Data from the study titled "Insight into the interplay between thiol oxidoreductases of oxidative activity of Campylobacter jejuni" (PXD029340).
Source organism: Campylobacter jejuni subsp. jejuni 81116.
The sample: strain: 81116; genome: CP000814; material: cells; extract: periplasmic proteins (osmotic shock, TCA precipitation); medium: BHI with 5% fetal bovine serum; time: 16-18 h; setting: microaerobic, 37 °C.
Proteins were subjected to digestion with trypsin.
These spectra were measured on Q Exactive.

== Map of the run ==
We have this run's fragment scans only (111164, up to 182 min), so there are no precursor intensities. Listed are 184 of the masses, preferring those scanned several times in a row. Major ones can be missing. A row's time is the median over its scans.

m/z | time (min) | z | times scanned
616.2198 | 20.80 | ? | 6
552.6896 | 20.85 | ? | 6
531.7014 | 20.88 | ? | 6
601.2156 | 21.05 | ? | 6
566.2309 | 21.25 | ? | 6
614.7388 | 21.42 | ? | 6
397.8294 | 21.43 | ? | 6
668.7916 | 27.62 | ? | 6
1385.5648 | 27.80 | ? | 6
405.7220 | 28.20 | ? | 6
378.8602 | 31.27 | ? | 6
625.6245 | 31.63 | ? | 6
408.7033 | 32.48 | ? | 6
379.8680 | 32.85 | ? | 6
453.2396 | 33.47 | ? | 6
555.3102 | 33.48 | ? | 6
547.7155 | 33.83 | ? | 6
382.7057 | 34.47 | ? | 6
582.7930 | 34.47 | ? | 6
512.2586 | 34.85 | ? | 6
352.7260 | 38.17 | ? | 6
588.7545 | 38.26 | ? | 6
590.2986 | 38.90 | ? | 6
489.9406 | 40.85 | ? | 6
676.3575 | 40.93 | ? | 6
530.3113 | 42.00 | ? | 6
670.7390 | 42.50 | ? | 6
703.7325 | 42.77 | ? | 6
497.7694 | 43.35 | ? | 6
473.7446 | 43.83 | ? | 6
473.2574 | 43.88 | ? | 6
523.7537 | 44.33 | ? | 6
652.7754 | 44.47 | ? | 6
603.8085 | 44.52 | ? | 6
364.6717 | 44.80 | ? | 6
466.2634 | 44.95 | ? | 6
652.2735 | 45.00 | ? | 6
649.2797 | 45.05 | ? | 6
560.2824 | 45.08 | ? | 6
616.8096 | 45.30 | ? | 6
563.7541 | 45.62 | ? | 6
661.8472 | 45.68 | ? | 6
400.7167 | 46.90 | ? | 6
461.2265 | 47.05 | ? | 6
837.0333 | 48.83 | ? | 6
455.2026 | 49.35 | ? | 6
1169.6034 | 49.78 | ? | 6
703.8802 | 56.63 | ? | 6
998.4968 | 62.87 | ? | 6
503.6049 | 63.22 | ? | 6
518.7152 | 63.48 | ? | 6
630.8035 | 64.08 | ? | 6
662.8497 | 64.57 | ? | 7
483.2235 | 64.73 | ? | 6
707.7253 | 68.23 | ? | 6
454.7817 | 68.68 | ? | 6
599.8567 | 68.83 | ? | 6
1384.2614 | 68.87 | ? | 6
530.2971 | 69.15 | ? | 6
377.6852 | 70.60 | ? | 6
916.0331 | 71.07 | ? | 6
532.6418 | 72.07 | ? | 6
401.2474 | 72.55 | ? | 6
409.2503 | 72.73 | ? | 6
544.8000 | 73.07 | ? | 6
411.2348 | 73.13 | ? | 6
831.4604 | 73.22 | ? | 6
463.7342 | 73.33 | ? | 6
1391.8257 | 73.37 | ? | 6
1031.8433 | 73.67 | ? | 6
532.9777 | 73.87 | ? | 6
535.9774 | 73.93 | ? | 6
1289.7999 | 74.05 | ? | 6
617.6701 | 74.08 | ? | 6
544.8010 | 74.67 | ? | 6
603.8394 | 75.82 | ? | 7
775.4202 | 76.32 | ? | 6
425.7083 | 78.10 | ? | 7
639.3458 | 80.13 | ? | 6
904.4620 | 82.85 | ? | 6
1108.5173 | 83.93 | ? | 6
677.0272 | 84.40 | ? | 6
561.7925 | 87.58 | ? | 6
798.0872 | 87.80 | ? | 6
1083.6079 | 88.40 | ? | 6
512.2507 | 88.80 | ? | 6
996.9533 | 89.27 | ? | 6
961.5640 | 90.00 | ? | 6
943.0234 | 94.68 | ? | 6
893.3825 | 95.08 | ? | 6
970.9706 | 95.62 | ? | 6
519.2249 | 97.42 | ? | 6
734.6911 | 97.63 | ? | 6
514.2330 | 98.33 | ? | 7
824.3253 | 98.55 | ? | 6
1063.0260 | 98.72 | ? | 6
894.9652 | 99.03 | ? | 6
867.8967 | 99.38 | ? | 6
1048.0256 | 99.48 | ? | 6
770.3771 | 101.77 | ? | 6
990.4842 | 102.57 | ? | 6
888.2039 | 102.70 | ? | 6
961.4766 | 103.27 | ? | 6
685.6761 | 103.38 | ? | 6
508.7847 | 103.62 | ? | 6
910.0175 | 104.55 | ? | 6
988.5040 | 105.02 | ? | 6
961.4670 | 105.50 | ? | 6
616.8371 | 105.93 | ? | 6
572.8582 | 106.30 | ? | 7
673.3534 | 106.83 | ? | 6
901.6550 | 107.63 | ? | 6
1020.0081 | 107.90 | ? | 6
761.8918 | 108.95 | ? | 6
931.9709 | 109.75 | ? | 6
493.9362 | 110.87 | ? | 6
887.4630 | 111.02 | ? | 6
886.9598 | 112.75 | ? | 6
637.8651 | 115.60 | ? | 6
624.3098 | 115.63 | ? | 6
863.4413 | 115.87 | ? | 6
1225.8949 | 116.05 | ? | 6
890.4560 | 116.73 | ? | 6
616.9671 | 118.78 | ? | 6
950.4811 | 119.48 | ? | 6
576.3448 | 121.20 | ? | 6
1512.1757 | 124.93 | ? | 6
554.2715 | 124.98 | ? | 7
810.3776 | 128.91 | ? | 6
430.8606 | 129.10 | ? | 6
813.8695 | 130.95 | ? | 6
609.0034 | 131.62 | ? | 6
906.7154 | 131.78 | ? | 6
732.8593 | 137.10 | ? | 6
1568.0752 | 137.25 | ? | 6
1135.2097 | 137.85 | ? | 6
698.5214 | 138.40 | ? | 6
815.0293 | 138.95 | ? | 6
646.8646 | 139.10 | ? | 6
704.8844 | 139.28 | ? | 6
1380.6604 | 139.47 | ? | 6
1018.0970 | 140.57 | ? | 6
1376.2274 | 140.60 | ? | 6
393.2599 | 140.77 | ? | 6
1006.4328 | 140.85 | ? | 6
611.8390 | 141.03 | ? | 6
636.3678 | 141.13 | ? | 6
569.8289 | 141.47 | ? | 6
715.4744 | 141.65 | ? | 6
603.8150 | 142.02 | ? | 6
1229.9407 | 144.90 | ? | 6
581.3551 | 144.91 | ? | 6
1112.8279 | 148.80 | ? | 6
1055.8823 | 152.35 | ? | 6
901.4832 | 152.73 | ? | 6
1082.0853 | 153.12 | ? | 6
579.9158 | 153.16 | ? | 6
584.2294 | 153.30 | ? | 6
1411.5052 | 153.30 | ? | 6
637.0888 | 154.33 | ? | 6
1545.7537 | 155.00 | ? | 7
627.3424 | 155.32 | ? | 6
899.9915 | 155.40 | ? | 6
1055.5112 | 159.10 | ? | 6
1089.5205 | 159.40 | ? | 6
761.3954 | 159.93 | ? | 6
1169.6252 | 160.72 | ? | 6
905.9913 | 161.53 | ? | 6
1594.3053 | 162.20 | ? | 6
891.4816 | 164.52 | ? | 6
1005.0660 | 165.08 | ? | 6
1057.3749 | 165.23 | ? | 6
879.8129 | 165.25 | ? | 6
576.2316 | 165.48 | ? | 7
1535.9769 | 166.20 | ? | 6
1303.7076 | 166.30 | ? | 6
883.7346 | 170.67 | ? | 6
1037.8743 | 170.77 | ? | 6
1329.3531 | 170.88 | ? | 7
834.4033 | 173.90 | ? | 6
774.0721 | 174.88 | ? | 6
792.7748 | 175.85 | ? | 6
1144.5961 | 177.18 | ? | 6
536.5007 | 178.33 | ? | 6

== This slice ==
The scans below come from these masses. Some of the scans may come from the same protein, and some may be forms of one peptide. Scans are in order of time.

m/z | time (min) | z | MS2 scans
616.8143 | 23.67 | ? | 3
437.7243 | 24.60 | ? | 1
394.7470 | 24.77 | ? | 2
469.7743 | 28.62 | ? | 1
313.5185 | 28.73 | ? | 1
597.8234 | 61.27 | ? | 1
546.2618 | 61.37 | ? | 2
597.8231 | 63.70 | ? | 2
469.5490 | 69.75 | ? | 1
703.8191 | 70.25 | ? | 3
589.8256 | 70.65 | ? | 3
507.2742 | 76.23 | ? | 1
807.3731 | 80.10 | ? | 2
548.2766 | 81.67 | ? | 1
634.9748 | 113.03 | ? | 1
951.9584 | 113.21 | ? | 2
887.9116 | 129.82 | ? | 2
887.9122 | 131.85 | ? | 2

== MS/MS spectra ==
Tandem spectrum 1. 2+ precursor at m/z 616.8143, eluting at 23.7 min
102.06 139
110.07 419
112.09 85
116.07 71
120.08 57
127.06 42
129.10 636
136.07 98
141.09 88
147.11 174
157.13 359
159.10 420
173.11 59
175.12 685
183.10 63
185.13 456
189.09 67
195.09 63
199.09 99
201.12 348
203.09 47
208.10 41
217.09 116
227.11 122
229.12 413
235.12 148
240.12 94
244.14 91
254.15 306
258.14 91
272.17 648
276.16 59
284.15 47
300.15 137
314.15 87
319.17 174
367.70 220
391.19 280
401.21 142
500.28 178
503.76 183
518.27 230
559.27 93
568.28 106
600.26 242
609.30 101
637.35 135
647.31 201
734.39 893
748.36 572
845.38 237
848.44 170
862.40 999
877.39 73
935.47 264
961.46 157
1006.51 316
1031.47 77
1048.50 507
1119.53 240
Assignment: IASVNTENQTR
Confidence: very high, 99%
Other possibilities: none found
Ion assignments: imm. E 102.06 | imm. R-NH3 112.09 | y1 175.12 | b2 185.13 | b3-H2O 254.15 | internal-ASV 258.14 | y2 276.16 | y4 518.27 | y5 647.31 | y6 748.36 | y7-NH3 845.38 | y7 862.40 | y8 961.46 | y9-NH3 1031.47 | y9 1048.50 | y10 1119.53

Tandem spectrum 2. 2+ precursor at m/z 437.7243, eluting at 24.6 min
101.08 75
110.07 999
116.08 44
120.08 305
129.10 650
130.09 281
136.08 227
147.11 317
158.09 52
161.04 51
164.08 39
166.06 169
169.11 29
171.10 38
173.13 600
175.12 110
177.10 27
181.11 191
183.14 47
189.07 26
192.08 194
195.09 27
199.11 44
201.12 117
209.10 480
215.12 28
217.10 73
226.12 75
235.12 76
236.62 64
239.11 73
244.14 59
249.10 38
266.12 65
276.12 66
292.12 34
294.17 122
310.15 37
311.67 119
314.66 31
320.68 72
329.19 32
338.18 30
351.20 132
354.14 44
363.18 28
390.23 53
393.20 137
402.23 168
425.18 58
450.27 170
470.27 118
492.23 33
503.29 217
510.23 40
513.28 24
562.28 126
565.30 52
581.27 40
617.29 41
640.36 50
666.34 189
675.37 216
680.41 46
Assignment: AHTDVGFK
Confidence: very high, 99%
Other possibilities: none found
Ion assignments: imm. H 110.07 | imm. F 120.08 | y1-H2O 129.10 | y1-NH3 130.09 | y1 147.11 | a2 181.11 | b2 209.10 | internal-HT 239.11 | b3 310.15 | y3 351.20 | internal-HTD 354.14 | y7-H2O++ 393.20 | b4 425.18 | y4 450.27 | y5 565.30 | b6 581.27 | y6 666.34

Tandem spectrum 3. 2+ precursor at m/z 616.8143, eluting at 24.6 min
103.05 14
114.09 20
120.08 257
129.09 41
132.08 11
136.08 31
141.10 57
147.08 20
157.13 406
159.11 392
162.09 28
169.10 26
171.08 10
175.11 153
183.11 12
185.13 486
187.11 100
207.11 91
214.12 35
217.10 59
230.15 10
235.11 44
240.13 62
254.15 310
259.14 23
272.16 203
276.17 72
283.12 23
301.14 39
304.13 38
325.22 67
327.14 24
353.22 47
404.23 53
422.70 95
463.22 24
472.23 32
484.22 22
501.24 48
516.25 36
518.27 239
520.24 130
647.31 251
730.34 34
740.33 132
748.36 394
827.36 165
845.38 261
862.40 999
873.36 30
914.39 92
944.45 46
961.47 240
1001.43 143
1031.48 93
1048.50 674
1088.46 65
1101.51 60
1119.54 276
Same precursor as scan 1. Recurring here: that scan's y2, y4, y5, y6, y7, y8, y9 and y10.
Assignment: IASVNTENQTR
Confidence: very high, 99%
Other possibilities: none found
Ion assignments: internal-SV-H2O 169.10 | b2 185.13 | internal-SV 187.11 | internal-VN 214.12 | b3-H2O 254.15 | y2-NH3 259.14 | b3 272.16 | y2 276.17 | b4-H2O 353.22 | y3 404.23 | y7-H2O++ 422.70 | y8-H2O++ 472.23 | y4-NH3 501.24 | y9-NH3++ 516.25 | y4 518.27 | y5 647.31 | y6-H2O 730.34 | y6 748.36 | y7-NH3 845.38 | y7 862.40 | y8-NH3 944.45 | y8 961.47 | y9-NH3 1031.48 | y9 1048.50 | y10 1119.54

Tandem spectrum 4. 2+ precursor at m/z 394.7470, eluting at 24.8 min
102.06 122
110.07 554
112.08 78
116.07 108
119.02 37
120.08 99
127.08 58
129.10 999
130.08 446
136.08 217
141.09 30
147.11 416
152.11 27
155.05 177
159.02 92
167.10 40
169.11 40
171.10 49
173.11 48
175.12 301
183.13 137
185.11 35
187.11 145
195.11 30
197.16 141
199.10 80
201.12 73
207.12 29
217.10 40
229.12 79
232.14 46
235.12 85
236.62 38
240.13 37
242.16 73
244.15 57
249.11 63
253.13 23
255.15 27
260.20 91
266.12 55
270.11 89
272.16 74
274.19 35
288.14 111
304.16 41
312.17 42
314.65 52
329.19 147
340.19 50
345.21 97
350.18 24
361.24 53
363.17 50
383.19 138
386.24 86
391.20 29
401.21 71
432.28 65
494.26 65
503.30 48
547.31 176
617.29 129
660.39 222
Assignment: KLDATIK
Confidence: low, 45%
Other possibilities: KIDATIK [low, 45%]
Ion assignments (best match): y1 147.11 | y2 260.20 | b3-NH3 340.19 | y3 361.24 | precursor-NH3++ 386.24 | y4 432.28 | y5 547.31 | y6 660.39

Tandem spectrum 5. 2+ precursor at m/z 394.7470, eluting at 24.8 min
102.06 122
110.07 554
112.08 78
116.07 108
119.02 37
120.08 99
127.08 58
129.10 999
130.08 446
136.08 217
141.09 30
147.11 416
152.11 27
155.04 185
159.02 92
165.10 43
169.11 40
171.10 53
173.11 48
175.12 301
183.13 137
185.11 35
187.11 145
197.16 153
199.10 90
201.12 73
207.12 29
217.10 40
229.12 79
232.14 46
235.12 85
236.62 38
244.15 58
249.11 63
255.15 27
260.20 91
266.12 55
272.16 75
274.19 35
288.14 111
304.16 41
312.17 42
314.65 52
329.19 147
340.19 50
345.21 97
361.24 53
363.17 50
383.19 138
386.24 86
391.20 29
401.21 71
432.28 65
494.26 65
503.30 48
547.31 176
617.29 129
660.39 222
Assignment: KLDATIK
Confidence: low, 45%
Other possibilities: KIDATIK [low, 45%]
Ion assignments (best match): y1 147.11 | y2 260.20 | b3-NH3 340.19 | y3 361.24 | precursor-NH3++ 386.24 | y4 432.28 | y5 547.31 | y6 660.39

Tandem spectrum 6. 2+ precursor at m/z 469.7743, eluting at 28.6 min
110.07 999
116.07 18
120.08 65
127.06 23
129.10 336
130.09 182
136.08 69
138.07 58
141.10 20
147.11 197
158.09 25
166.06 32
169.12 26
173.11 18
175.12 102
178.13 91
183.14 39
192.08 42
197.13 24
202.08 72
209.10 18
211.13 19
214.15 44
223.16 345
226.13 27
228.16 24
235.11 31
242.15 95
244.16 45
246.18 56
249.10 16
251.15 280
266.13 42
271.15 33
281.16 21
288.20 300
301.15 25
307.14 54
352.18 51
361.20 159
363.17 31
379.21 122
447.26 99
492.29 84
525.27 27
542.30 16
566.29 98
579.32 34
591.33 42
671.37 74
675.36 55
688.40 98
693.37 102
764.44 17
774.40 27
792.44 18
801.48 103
Assignment: HLQISNVK
Confidence: very high, 99%
Other possibilities: none found
Ion assignments: imm. H 110.07 | y1-NH3 130.09 | y1 147.11 | internal-SN 202.08 | a2 223.16 | internal-LQ 242.15 | y2 246.18 | b2 251.15 | b5-H2O++ 281.16 | b3-H2O 361.20 | b3 379.21 | y4 447.26 | b4 492.29 | b5 579.32 | y6-NH3 671.37 | b6-H2O 675.36 | y6 688.40 | b6 693.37 | a7 764.44 | b7 792.44 | y7 801.48

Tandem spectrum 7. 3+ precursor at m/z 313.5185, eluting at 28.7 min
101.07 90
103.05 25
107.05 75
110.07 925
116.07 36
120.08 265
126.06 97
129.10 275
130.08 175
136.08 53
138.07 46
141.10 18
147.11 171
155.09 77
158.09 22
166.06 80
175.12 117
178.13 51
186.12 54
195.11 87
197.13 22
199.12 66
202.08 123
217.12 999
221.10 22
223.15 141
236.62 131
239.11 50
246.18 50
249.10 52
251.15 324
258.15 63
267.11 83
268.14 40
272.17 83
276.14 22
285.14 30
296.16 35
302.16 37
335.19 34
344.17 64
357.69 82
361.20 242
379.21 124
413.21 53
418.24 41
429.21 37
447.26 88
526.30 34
The same neutral mass as scan 6, at another charge and at about the same time. Recurring here: that scan's b2, b3, y1, y2 and y4.
Assignment: HLQISNVK
Confidence: very high, 98%
Other possibilities: none found
Ion assignments: imm. H 110.07 | y1-NH3 130.08 | y1 147.11 | a2 223.15 | y2 246.18 | b2 251.15 | b3-H2O 361.20 | b3 379.21 | y4 447.26

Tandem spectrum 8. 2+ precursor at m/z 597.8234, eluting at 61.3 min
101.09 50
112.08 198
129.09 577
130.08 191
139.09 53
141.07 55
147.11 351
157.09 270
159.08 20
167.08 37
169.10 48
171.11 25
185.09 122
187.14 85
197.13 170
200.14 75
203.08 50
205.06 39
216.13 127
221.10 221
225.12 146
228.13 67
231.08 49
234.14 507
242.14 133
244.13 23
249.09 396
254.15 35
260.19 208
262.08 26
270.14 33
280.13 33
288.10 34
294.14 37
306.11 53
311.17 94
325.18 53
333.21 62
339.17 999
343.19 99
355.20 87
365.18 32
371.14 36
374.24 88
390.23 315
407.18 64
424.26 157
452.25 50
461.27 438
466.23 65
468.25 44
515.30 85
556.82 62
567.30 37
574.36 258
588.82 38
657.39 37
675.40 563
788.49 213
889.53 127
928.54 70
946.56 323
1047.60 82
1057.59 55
Assignment: M(+15.99)TGTLTIAGVSK
Confidence: very high, 99%
Other possibilities: none found
Ion assignments: internal-TG-H2O 141.07 | y1 147.11 | internal-TG 159.08 | b2-CH4SO 185.09 | y2-H2O 216.13 | a2 221.10 | internal-AGV 228.13 | b2-H2O 231.08 | y2 234.14 | internal-GVS 244.13 | b2 249.09 | b3-H2O 288.10 | b3 306.11 | y3 333.21 | y4 390.23 | y5 461.27 | y11-H2O++ 515.30 | y6 574.36 | precursor-H2O++ 588.82 | y7-H2O 657.39 | y7 675.40 | y8 788.49 | y9 889.53 | y10 946.56 | y11 1047.60

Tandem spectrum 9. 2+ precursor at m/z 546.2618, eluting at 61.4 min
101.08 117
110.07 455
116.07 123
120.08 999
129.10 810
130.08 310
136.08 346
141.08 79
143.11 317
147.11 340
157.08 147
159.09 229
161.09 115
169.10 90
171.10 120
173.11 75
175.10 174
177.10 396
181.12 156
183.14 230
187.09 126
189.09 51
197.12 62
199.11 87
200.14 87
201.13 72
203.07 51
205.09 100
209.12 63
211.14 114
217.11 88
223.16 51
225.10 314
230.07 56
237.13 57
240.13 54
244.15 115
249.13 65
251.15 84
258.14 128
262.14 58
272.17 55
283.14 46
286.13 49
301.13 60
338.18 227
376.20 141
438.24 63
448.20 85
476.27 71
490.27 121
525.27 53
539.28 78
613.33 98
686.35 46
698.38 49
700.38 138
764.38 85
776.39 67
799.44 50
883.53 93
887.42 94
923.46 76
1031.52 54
Assignment: GFSNFTYQK
Confidence: moderate, 80%
Other possibilities: none found
Ion assignments: imm. F 120.08 | imm. Y 136.08 | a2 177.10 | b2-H2O 187.09 | y2-NH3 258.14 | y3 438.24 | y4 539.28 | y5 686.35 | y7 887.42

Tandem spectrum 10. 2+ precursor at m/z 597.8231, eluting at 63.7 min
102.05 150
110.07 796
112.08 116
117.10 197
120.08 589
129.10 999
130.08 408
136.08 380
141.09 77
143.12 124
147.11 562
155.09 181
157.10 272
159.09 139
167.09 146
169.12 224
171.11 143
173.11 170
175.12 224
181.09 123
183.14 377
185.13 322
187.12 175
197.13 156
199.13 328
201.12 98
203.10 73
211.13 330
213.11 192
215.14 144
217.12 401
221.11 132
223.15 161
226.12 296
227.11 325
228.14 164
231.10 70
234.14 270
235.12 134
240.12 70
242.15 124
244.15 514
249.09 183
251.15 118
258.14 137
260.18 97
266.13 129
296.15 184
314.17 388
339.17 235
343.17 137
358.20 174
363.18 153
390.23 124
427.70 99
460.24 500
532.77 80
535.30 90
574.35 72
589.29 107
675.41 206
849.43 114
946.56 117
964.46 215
Same precursor as scan 8, but 2 min later. Recurring here: that scan's b2, y1, y2, y4, y6, y7 and y10.
Assignment: M(+15.99)TGTLTIAGVSK
Confidence: high, 90%
Other possibilities: none found
Ion assignments: y1 147.11 | y2-NH3 217.12 | y2 234.14 | b2 249.09 | y4 390.23 | y6 574.35 | y7 675.41 | y10 946.56

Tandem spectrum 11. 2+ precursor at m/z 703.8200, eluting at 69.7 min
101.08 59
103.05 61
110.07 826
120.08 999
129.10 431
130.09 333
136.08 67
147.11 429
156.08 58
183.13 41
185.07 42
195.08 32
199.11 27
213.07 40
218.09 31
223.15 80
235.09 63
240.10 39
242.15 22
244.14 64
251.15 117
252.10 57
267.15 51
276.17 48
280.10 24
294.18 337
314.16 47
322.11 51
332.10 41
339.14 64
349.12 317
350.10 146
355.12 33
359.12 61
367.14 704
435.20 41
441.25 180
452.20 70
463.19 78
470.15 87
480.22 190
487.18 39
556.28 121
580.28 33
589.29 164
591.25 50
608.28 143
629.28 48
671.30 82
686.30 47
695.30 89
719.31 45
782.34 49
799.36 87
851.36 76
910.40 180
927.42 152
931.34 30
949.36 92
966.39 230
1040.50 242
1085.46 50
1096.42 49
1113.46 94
Assignment: DNHLQQDDFFK
Confidence: very high, 99%
Other possibilities: none found
Ion assignments: imm. H 110.07 | imm. F 120.08 | y1-NH3 130.09 | y1 147.11 | internal-LQ 242.15 | y2-H2O 276.17 | y2 294.18 | a3 339.14 | b3-H2O 349.12 | internal-QDD 359.12 | b3 367.14 | y3 441.25 | b4-NH3 463.19 | b4 480.22 | internal-QQDD 487.18 | y4 556.28 | y9-H2O++ 580.28 | y9++ 589.29 | b5-NH3 591.25 | b5 608.28 | y5 671.30 | precursor-NH3++ 695.30 | b6-NH3 719.31 | y6-NH3 782.34 | y6 799.36 | b7 851.36 | y7-NH3 910.40 | y7 927.42 | b8-NH3 949.36 | b8 966.39 | y8 1040.50 | a9 1085.46 | b9-NH3 1096.42 | b9 1113.46

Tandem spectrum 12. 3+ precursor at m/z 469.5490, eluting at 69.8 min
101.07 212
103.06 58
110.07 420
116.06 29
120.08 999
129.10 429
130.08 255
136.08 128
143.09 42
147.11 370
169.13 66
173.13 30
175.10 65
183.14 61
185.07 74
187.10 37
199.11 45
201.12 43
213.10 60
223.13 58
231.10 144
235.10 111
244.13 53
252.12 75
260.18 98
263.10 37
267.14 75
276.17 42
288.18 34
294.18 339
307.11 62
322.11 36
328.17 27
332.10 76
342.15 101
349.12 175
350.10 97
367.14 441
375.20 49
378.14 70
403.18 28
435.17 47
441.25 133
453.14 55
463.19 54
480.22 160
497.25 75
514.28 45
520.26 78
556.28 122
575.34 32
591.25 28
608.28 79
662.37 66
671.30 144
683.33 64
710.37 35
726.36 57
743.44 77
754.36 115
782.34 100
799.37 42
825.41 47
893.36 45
Same neutral mass as scan 11, in a different charge state and at about the same time. Recurring here: that scan's b4, b5, y1, y2, y3, y4, y5 and y6.
Assignment: DNHLQQDDFFK
Confidence: very high, 99%
Other possibilities: none found
Ion assignments: imm. H 110.07 | imm. F 120.08 | y1-NH3 130.08 | y1 147.11 | internal-DF 263.10 | y2-H2O 276.17 | y2 294.18 | b3-H2O 349.12 | b3 367.14 | y3 441.25 | b4-NH3 463.19 | b4 480.22 | y4 556.28 | b5-NH3 591.25 | b5 608.28 | y5 671.30 | y6-NH3 782.34 | y6 799.37

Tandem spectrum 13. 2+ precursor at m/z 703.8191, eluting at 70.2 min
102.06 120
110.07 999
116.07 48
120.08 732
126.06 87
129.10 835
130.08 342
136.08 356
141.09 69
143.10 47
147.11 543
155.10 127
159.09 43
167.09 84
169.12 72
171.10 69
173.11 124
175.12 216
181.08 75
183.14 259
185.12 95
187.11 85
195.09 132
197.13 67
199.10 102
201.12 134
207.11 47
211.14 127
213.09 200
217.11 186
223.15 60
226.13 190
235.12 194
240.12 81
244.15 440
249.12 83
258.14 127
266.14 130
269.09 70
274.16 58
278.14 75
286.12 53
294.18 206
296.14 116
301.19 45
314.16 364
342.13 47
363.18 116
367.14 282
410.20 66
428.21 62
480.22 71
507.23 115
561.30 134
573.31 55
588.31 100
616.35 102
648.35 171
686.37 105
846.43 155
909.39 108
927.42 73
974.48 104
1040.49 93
The same neutral mass as scan 12, in a different charge state. The peaks in common include scan 12's b3, b4, y1 and y2.
Assignment: DNHLQQDDFFK
Confidence: high, 90%
Other possibilities: none found
Ion assignments: imm. H 110.07 | imm. F 120.08 | y1-H2O 129.10 | y1 147.11 | y2 294.18 | b3 367.14 | b4 480.22 | y7-H2O 909.39 | y7 927.42 | y8 1040.49

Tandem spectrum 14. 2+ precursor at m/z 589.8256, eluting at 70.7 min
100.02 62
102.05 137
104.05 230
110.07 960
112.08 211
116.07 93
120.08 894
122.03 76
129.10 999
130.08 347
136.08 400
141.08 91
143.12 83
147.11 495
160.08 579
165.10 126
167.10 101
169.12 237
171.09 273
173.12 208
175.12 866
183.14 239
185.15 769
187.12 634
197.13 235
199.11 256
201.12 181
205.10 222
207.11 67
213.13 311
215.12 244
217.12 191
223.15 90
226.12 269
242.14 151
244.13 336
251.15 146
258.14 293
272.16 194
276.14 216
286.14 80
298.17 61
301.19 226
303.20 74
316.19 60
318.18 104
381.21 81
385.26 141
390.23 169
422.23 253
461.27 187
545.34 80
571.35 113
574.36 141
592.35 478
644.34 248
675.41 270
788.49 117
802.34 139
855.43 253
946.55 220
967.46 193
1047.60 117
Against scan 10, the neutral mass is about 15.99 Da lighter. Shared peaks include that scan's y4, y6, y7 and y10.
Assignment: MTGTLTIAGVSK
Confidence: high, 90%
Other possibilities: none found
Ion assignments: imm. M 104.05 | a2 205.10 | y2-NH3 217.12 | y3-NH3 316.19 | y4 390.23 | y5 461.27 | y6 574.36 | y7 675.41 | y8 788.49 | y10 946.55 | y11 1047.60

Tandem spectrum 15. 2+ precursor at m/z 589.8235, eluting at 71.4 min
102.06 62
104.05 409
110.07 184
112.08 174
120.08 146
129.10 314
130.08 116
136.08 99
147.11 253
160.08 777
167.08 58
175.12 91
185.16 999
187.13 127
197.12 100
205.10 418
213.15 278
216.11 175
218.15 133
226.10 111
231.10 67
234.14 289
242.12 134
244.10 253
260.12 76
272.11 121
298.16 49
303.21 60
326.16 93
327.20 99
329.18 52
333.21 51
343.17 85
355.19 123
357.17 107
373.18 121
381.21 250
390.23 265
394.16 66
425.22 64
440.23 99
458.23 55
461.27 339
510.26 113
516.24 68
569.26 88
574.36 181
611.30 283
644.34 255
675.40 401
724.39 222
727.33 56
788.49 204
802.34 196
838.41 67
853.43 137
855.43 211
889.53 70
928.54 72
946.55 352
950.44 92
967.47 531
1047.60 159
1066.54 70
Same precursor as scan 14. Recurring here: that scan's y4, y5, y6, y7, y8, y10 and y11.
Assignment: MTGTLTIAGVSK
Confidence: very high, 99%
Other possibilities: none found
Ion assignments: imm. M 104.05 | y1 147.11 | a2 205.10 | y2 234.14 | internal-TGT 260.12 | y3 333.21 | y4 390.23 | y5 461.27 | y6 574.36 | y7 675.40 | y8 788.49 | y9 889.53 | y10-H2O 928.54 | y10 946.55 | y11 1047.60

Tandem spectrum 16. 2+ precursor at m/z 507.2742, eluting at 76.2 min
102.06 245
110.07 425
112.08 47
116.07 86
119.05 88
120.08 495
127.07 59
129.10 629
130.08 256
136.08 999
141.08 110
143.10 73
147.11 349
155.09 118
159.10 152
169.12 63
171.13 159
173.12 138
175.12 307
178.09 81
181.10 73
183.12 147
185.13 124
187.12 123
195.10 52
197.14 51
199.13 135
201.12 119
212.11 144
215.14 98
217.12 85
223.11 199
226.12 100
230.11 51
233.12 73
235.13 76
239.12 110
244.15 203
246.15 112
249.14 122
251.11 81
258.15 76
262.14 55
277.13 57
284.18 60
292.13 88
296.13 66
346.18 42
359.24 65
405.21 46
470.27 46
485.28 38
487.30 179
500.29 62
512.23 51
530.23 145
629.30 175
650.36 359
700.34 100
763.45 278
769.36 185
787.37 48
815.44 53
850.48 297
Assignment: YSLYQIAR
Confidence: high, 95%
Other possibilities: none found
Ion assignments: imm. Y 136.08 | y1 175.12 | a2 223.11 | y4++ 244.15 | b3-H2O 346.18 | y3 359.24 | internal-LYQ 405.21 | y4-NH3 470.27 | y4 487.30 | y5 650.36 | y6 763.45 | y7 850.48

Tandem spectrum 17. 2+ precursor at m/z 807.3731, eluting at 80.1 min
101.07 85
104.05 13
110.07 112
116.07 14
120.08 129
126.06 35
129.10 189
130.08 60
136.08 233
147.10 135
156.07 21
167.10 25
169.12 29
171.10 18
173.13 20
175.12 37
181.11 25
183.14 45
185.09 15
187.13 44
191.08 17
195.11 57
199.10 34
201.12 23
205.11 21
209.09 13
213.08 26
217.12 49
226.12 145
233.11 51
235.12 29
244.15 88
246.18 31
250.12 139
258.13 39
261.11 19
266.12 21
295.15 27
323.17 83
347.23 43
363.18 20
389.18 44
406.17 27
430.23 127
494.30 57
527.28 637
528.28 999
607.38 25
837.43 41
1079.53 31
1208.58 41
Assignment: NYQENQDDIFTVK
Confidence: very high, 99%
Other possibilities: none found
Ion assignments: imm. F 120.08 | imm. Y 136.08 | y2 246.18 | a2 250.12 | y3 347.23 | b3 406.17 | y4 494.30 | y5 607.38 | y7 837.43 | y9 1079.53 | y10 1208.58

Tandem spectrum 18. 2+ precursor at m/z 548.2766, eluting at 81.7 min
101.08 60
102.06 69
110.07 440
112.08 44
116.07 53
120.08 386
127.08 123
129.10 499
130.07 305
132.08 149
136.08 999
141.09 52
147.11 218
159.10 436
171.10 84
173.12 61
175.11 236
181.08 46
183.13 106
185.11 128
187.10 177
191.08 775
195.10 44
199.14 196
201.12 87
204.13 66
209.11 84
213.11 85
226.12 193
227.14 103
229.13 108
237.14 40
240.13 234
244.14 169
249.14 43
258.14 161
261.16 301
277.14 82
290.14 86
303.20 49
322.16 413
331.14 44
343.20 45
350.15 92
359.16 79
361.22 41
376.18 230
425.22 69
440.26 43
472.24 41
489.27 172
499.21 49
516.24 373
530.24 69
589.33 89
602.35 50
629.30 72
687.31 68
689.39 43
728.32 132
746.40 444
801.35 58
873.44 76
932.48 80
Assignment: YWGSIIDNK
Confidence: very high, 99%
Other possibilities: none found
Ion assignments: imm. Y 136.08 | y2 261.16 | a2 322.16 | internal-WGS 331.14 | b2 350.15 | y3-NH3 359.16 | y3 376.18 | y4-NH3 472.24 | y4 489.27 | y5 602.35 | y6 689.39 | y7 746.40 | y8 932.48

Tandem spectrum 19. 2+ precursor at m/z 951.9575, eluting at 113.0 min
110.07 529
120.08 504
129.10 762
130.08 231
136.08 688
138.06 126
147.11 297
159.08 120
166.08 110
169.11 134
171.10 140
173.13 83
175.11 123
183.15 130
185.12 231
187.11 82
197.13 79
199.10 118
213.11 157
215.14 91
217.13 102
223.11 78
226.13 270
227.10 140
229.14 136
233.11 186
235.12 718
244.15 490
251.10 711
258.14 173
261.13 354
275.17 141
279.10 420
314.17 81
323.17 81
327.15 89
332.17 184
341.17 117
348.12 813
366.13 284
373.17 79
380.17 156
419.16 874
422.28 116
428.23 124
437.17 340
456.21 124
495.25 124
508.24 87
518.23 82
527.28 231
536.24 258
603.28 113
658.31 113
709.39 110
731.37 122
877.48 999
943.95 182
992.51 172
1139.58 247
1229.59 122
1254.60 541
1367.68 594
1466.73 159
Assignment: DYSAVIDFDPASAEFKK
Confidence: very high, 99%
Other possibilities: none found
Ion assignments: y1-H2O 129.10 | y1-NH3 130.08 | imm. Y 136.08 | a2 251.10 | internal-SAV 258.14 | b2 279.10 | b3-H2O 348.12 | b3 366.13 | b4-H2O 419.16 | y3 422.28 | b4 437.17 | internal-PASAE 456.21 | a5 508.24 | b5-H2O 518.23 | b5 536.24 | internal-PASAEF 603.28 | y6 709.39 | y8 877.48 | y9 992.51 | y10 1139.58 | y11 1254.60 | y12 1367.68

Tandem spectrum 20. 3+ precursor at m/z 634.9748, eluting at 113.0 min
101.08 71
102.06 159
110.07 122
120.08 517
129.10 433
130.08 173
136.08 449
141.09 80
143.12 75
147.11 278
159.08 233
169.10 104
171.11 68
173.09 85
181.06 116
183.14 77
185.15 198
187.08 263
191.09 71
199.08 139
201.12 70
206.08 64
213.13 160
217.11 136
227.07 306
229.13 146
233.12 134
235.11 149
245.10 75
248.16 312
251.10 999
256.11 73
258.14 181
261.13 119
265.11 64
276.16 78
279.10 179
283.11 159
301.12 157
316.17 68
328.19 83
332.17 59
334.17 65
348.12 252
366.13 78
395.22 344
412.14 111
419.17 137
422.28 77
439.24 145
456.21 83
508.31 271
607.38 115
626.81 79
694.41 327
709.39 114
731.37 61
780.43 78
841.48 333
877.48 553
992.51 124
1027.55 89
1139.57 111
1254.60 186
The same neutral mass as scan 19, in a different charge state and at about the same time. Recurring here: that scan's b2, b3, y3, y6, y8, y9, y10 and y11.
Assignment: DYSAVIDFDPASAEFKK
Confidence: very high, 99%
Other possibilities: none found
Ion assignments: imm. E 102.06 | imm. F 120.08 | imm. Y 136.08 | a2 251.10 | internal-SAV 258.14 | y4++ 276.16 | b2 279.10 | b3-H2O 348.12 | b3 366.13 | y3 422.28 | y8++ 439.24 | internal-PASAE 456.21 | y6 709.39 | y7 780.43 | y8 877.48 | y9 992.51 | y10 1139.57 | y11 1254.60

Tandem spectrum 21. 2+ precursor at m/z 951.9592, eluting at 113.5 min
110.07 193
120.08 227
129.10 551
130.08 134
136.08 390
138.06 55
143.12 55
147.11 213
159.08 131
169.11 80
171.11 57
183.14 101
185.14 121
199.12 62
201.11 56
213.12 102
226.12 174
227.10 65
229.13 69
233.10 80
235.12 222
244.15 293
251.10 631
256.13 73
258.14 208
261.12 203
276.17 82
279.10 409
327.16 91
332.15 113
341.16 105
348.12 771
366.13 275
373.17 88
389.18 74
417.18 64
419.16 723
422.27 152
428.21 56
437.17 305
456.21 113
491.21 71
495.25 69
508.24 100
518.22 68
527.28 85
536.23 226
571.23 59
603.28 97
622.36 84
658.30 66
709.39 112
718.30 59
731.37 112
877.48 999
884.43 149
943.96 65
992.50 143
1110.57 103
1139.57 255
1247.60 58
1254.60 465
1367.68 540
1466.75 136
Same neutral mass as scan 20, at another charge and at about the same time. Recurring here: scan 20's b2, b3, y6, y8, y9, y10 and y11.
Assignment: DYSAVIDFDPASAEFKK
Confidence: very high, 99%
Other possibilities: none found
Ion assignments: imm. F 120.08 | y1-H2O 129.10 | imm. Y 136.08 | internal-AV-CO 143.12 | y1 147.11 | internal-AV 171.11 | a2 251.10 | internal-SAV 258.14 | internal-FK 276.17 | b2 279.10 | b3-H2O 348.12 | b3 366.13 | b4-H2O 419.16 | b4 437.17 | internal-PASAE 456.21 | a5 508.24 | b5-H2O 518.22 | b5 536.23 | internal-PASAEF 603.28 | y5 622.36 | y6 709.39 | y8 877.48 | y9 992.50 | y10 1139.57 | y11 1254.60 | y12 1367.68 | y13 1466.75

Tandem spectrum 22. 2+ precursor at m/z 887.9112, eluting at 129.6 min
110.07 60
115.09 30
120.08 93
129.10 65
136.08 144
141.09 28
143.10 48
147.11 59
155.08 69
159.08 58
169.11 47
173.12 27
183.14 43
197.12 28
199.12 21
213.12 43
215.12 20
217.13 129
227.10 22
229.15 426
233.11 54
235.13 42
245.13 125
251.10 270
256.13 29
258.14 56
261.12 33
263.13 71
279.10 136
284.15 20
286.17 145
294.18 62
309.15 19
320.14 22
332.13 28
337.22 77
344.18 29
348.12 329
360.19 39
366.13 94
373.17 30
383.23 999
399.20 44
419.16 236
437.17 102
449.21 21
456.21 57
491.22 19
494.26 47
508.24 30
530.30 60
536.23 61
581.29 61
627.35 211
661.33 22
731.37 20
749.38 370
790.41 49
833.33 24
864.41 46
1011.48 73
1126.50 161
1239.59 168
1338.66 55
Compared with scan 19, this peptide measures about 128.09 Da lighter. The peaks in common include that scan's b2, b3, b4 and b5. Moved by the same mass: scan 19's y3 to 294.18 (y2 here), y6 to 581.29 (y5 here), y8 to 749.38 (y7 here), y9 to 864.41 (y8 here), y10 to 1011.48 (y9 here).
Assignment: DYSAVIDFDPASAEFK
Confidence: very high, 99%
Other possibilities: none found
Ion assignments: imm. F 120.08 | imm. Y 136.08 | internal-SA 159.08 | a2 251.10 | internal-PAS 256.13 | internal-SAV 258.14 | b2 279.10 | y2 294.18 | b3-H2O 348.12 | b3 366.13 | b4-H2O 419.16 | b4 437.17 | internal-PASAE 456.21 | internal-IDFD 491.22 | y4 494.26 | a5 508.24 | b5 536.23 | y5 581.29 | y7-H2O 731.37 | y7 749.38 | y8 864.41 | y9 1011.48 | y10 1126.50 | y11 1239.59 | y12 1338.66

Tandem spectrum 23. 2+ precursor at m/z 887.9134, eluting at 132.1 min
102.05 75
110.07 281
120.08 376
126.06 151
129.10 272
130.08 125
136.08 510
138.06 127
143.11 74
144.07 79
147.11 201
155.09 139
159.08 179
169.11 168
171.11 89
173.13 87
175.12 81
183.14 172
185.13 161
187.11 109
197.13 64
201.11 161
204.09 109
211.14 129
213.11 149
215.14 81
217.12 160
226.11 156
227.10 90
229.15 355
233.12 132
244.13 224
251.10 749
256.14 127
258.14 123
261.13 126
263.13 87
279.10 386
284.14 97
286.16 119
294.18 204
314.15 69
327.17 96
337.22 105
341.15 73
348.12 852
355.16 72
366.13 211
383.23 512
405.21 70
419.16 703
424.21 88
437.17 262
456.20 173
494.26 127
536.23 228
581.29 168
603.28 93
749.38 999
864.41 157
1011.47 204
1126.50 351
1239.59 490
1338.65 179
The same precursor as scan 22, but 3 min later. Shared peaks include that scan's y4, y5, y7, y8, y9, y10, y11 and y12.
Assignment: DYSAVIDFDPASAEFK
Confidence: very high, 99%
Other possibilities: none found
Ion assignments: imm. E 102.05 | imm. F 120.08 | imm. Y 136.08 | internal-SA 159.08 | internal-AV 171.11 | a2 251.10 | internal-SAV 258.14 | b2 279.10 | y2 294.18 | internal-PASA 327.17 | b3-H2O 348.12 | b3 366.13 | y3-H2O 405.21 | b4-H2O 419.16 | b4 437.17 | y4 494.26 | b5 536.23 | y5 581.29 | internal-PASAEF 603.28 | y7 749.38 | y8 864.41 | y9 1011.47 | y10 1126.50 | y11 1239.59 | y12 1338.65

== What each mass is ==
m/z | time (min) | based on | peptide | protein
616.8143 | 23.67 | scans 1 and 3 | IASVNTENQTR | Polyisoprenoid-binding protein (A0A5T0H1I7)
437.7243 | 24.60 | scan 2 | AHTDVGFK | Polyisoprenoid-binding protein (A0A5T0H1I7)
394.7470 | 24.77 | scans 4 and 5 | KLDATIK (I or L uncertain) | Polyisoprenoid-binding protein (A0A5T0H1I7)
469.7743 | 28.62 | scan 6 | HLQISNVK | Polyisoprenoid-binding protein (A0A5T0H1I7)
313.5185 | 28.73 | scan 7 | HLQISNVK | Polyisoprenoid-binding protein (A0A5T0H1I7)
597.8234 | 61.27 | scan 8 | M(+15.99)TGTLTIAGVSK | a variant or close relative of Polyisoprenoid-binding protein (A0A5T0H1I7)
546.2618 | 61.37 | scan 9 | GFSNFTYQK (uncertain) | Class I SAM-dependent methyltransferase (A0A3X8T689), if the peptide is right
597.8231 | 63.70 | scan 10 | M(+15.99)TGTLTIAGVSK | a variant or close relative of Polyisoprenoid-binding protein (A0A5T0H1I7)
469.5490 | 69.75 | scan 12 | DNHLQQDDFFK | Polyisoprenoid-binding protein (A0A5T0H1I7)
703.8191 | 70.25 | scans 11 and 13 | DNHLQQDDFFK | Polyisoprenoid-binding protein (A0A5T0H1I7)
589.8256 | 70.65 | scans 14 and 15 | MTGTLTIAGVSK | a variant or close relative of Polyisoprenoid-binding protein (A0A5T0H1I7)
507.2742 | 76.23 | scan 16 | YSLYQIAR | Class I SAM-dependent methyltransferase (A0A3X8T689)
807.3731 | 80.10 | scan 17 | NYQENQDDIFTVK | 30S ribosomal protein S1 (A0A5T0Q2L5)
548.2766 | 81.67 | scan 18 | YWGSIIDNK | Class I SAM-dependent methyltransferase (A0A3X8T689)
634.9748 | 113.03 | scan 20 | DYSAVIDFDPASAEFKK | Polyisoprenoid-binding protein (A0A5T0H1I7)
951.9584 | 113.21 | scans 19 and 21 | DYSAVIDFDPASAEFKK | Polyisoprenoid-binding protein (A0A5T0H1I7)
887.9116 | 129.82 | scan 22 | DYSAVIDFDPASAEFK | Polyisoprenoid-binding protein (A0A5T0H1I7)
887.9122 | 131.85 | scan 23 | DYSAVIDFDPASAEFK | Polyisoprenoid-binding protein (A0A5T0H1I7)

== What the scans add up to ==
- Scans 1, 2, 3, 4, 5, 6, 7, 8, 10, 11, 12, 13, 14, 15, 19, 20, 21, 22 and 23: 8 peptides of Polyisoprenoid-binding protein (BLL34_07380, A0A5T0H1I7) or of its close relatives.
- Scans 16 and 18: 2 peptides of Class I SAM-dependent methyltransferase (C3H48_04675, A0A3X8T689). These scans cover residues 213-220 and 254-262 of its 288 residues. Scan 9 may belong here too.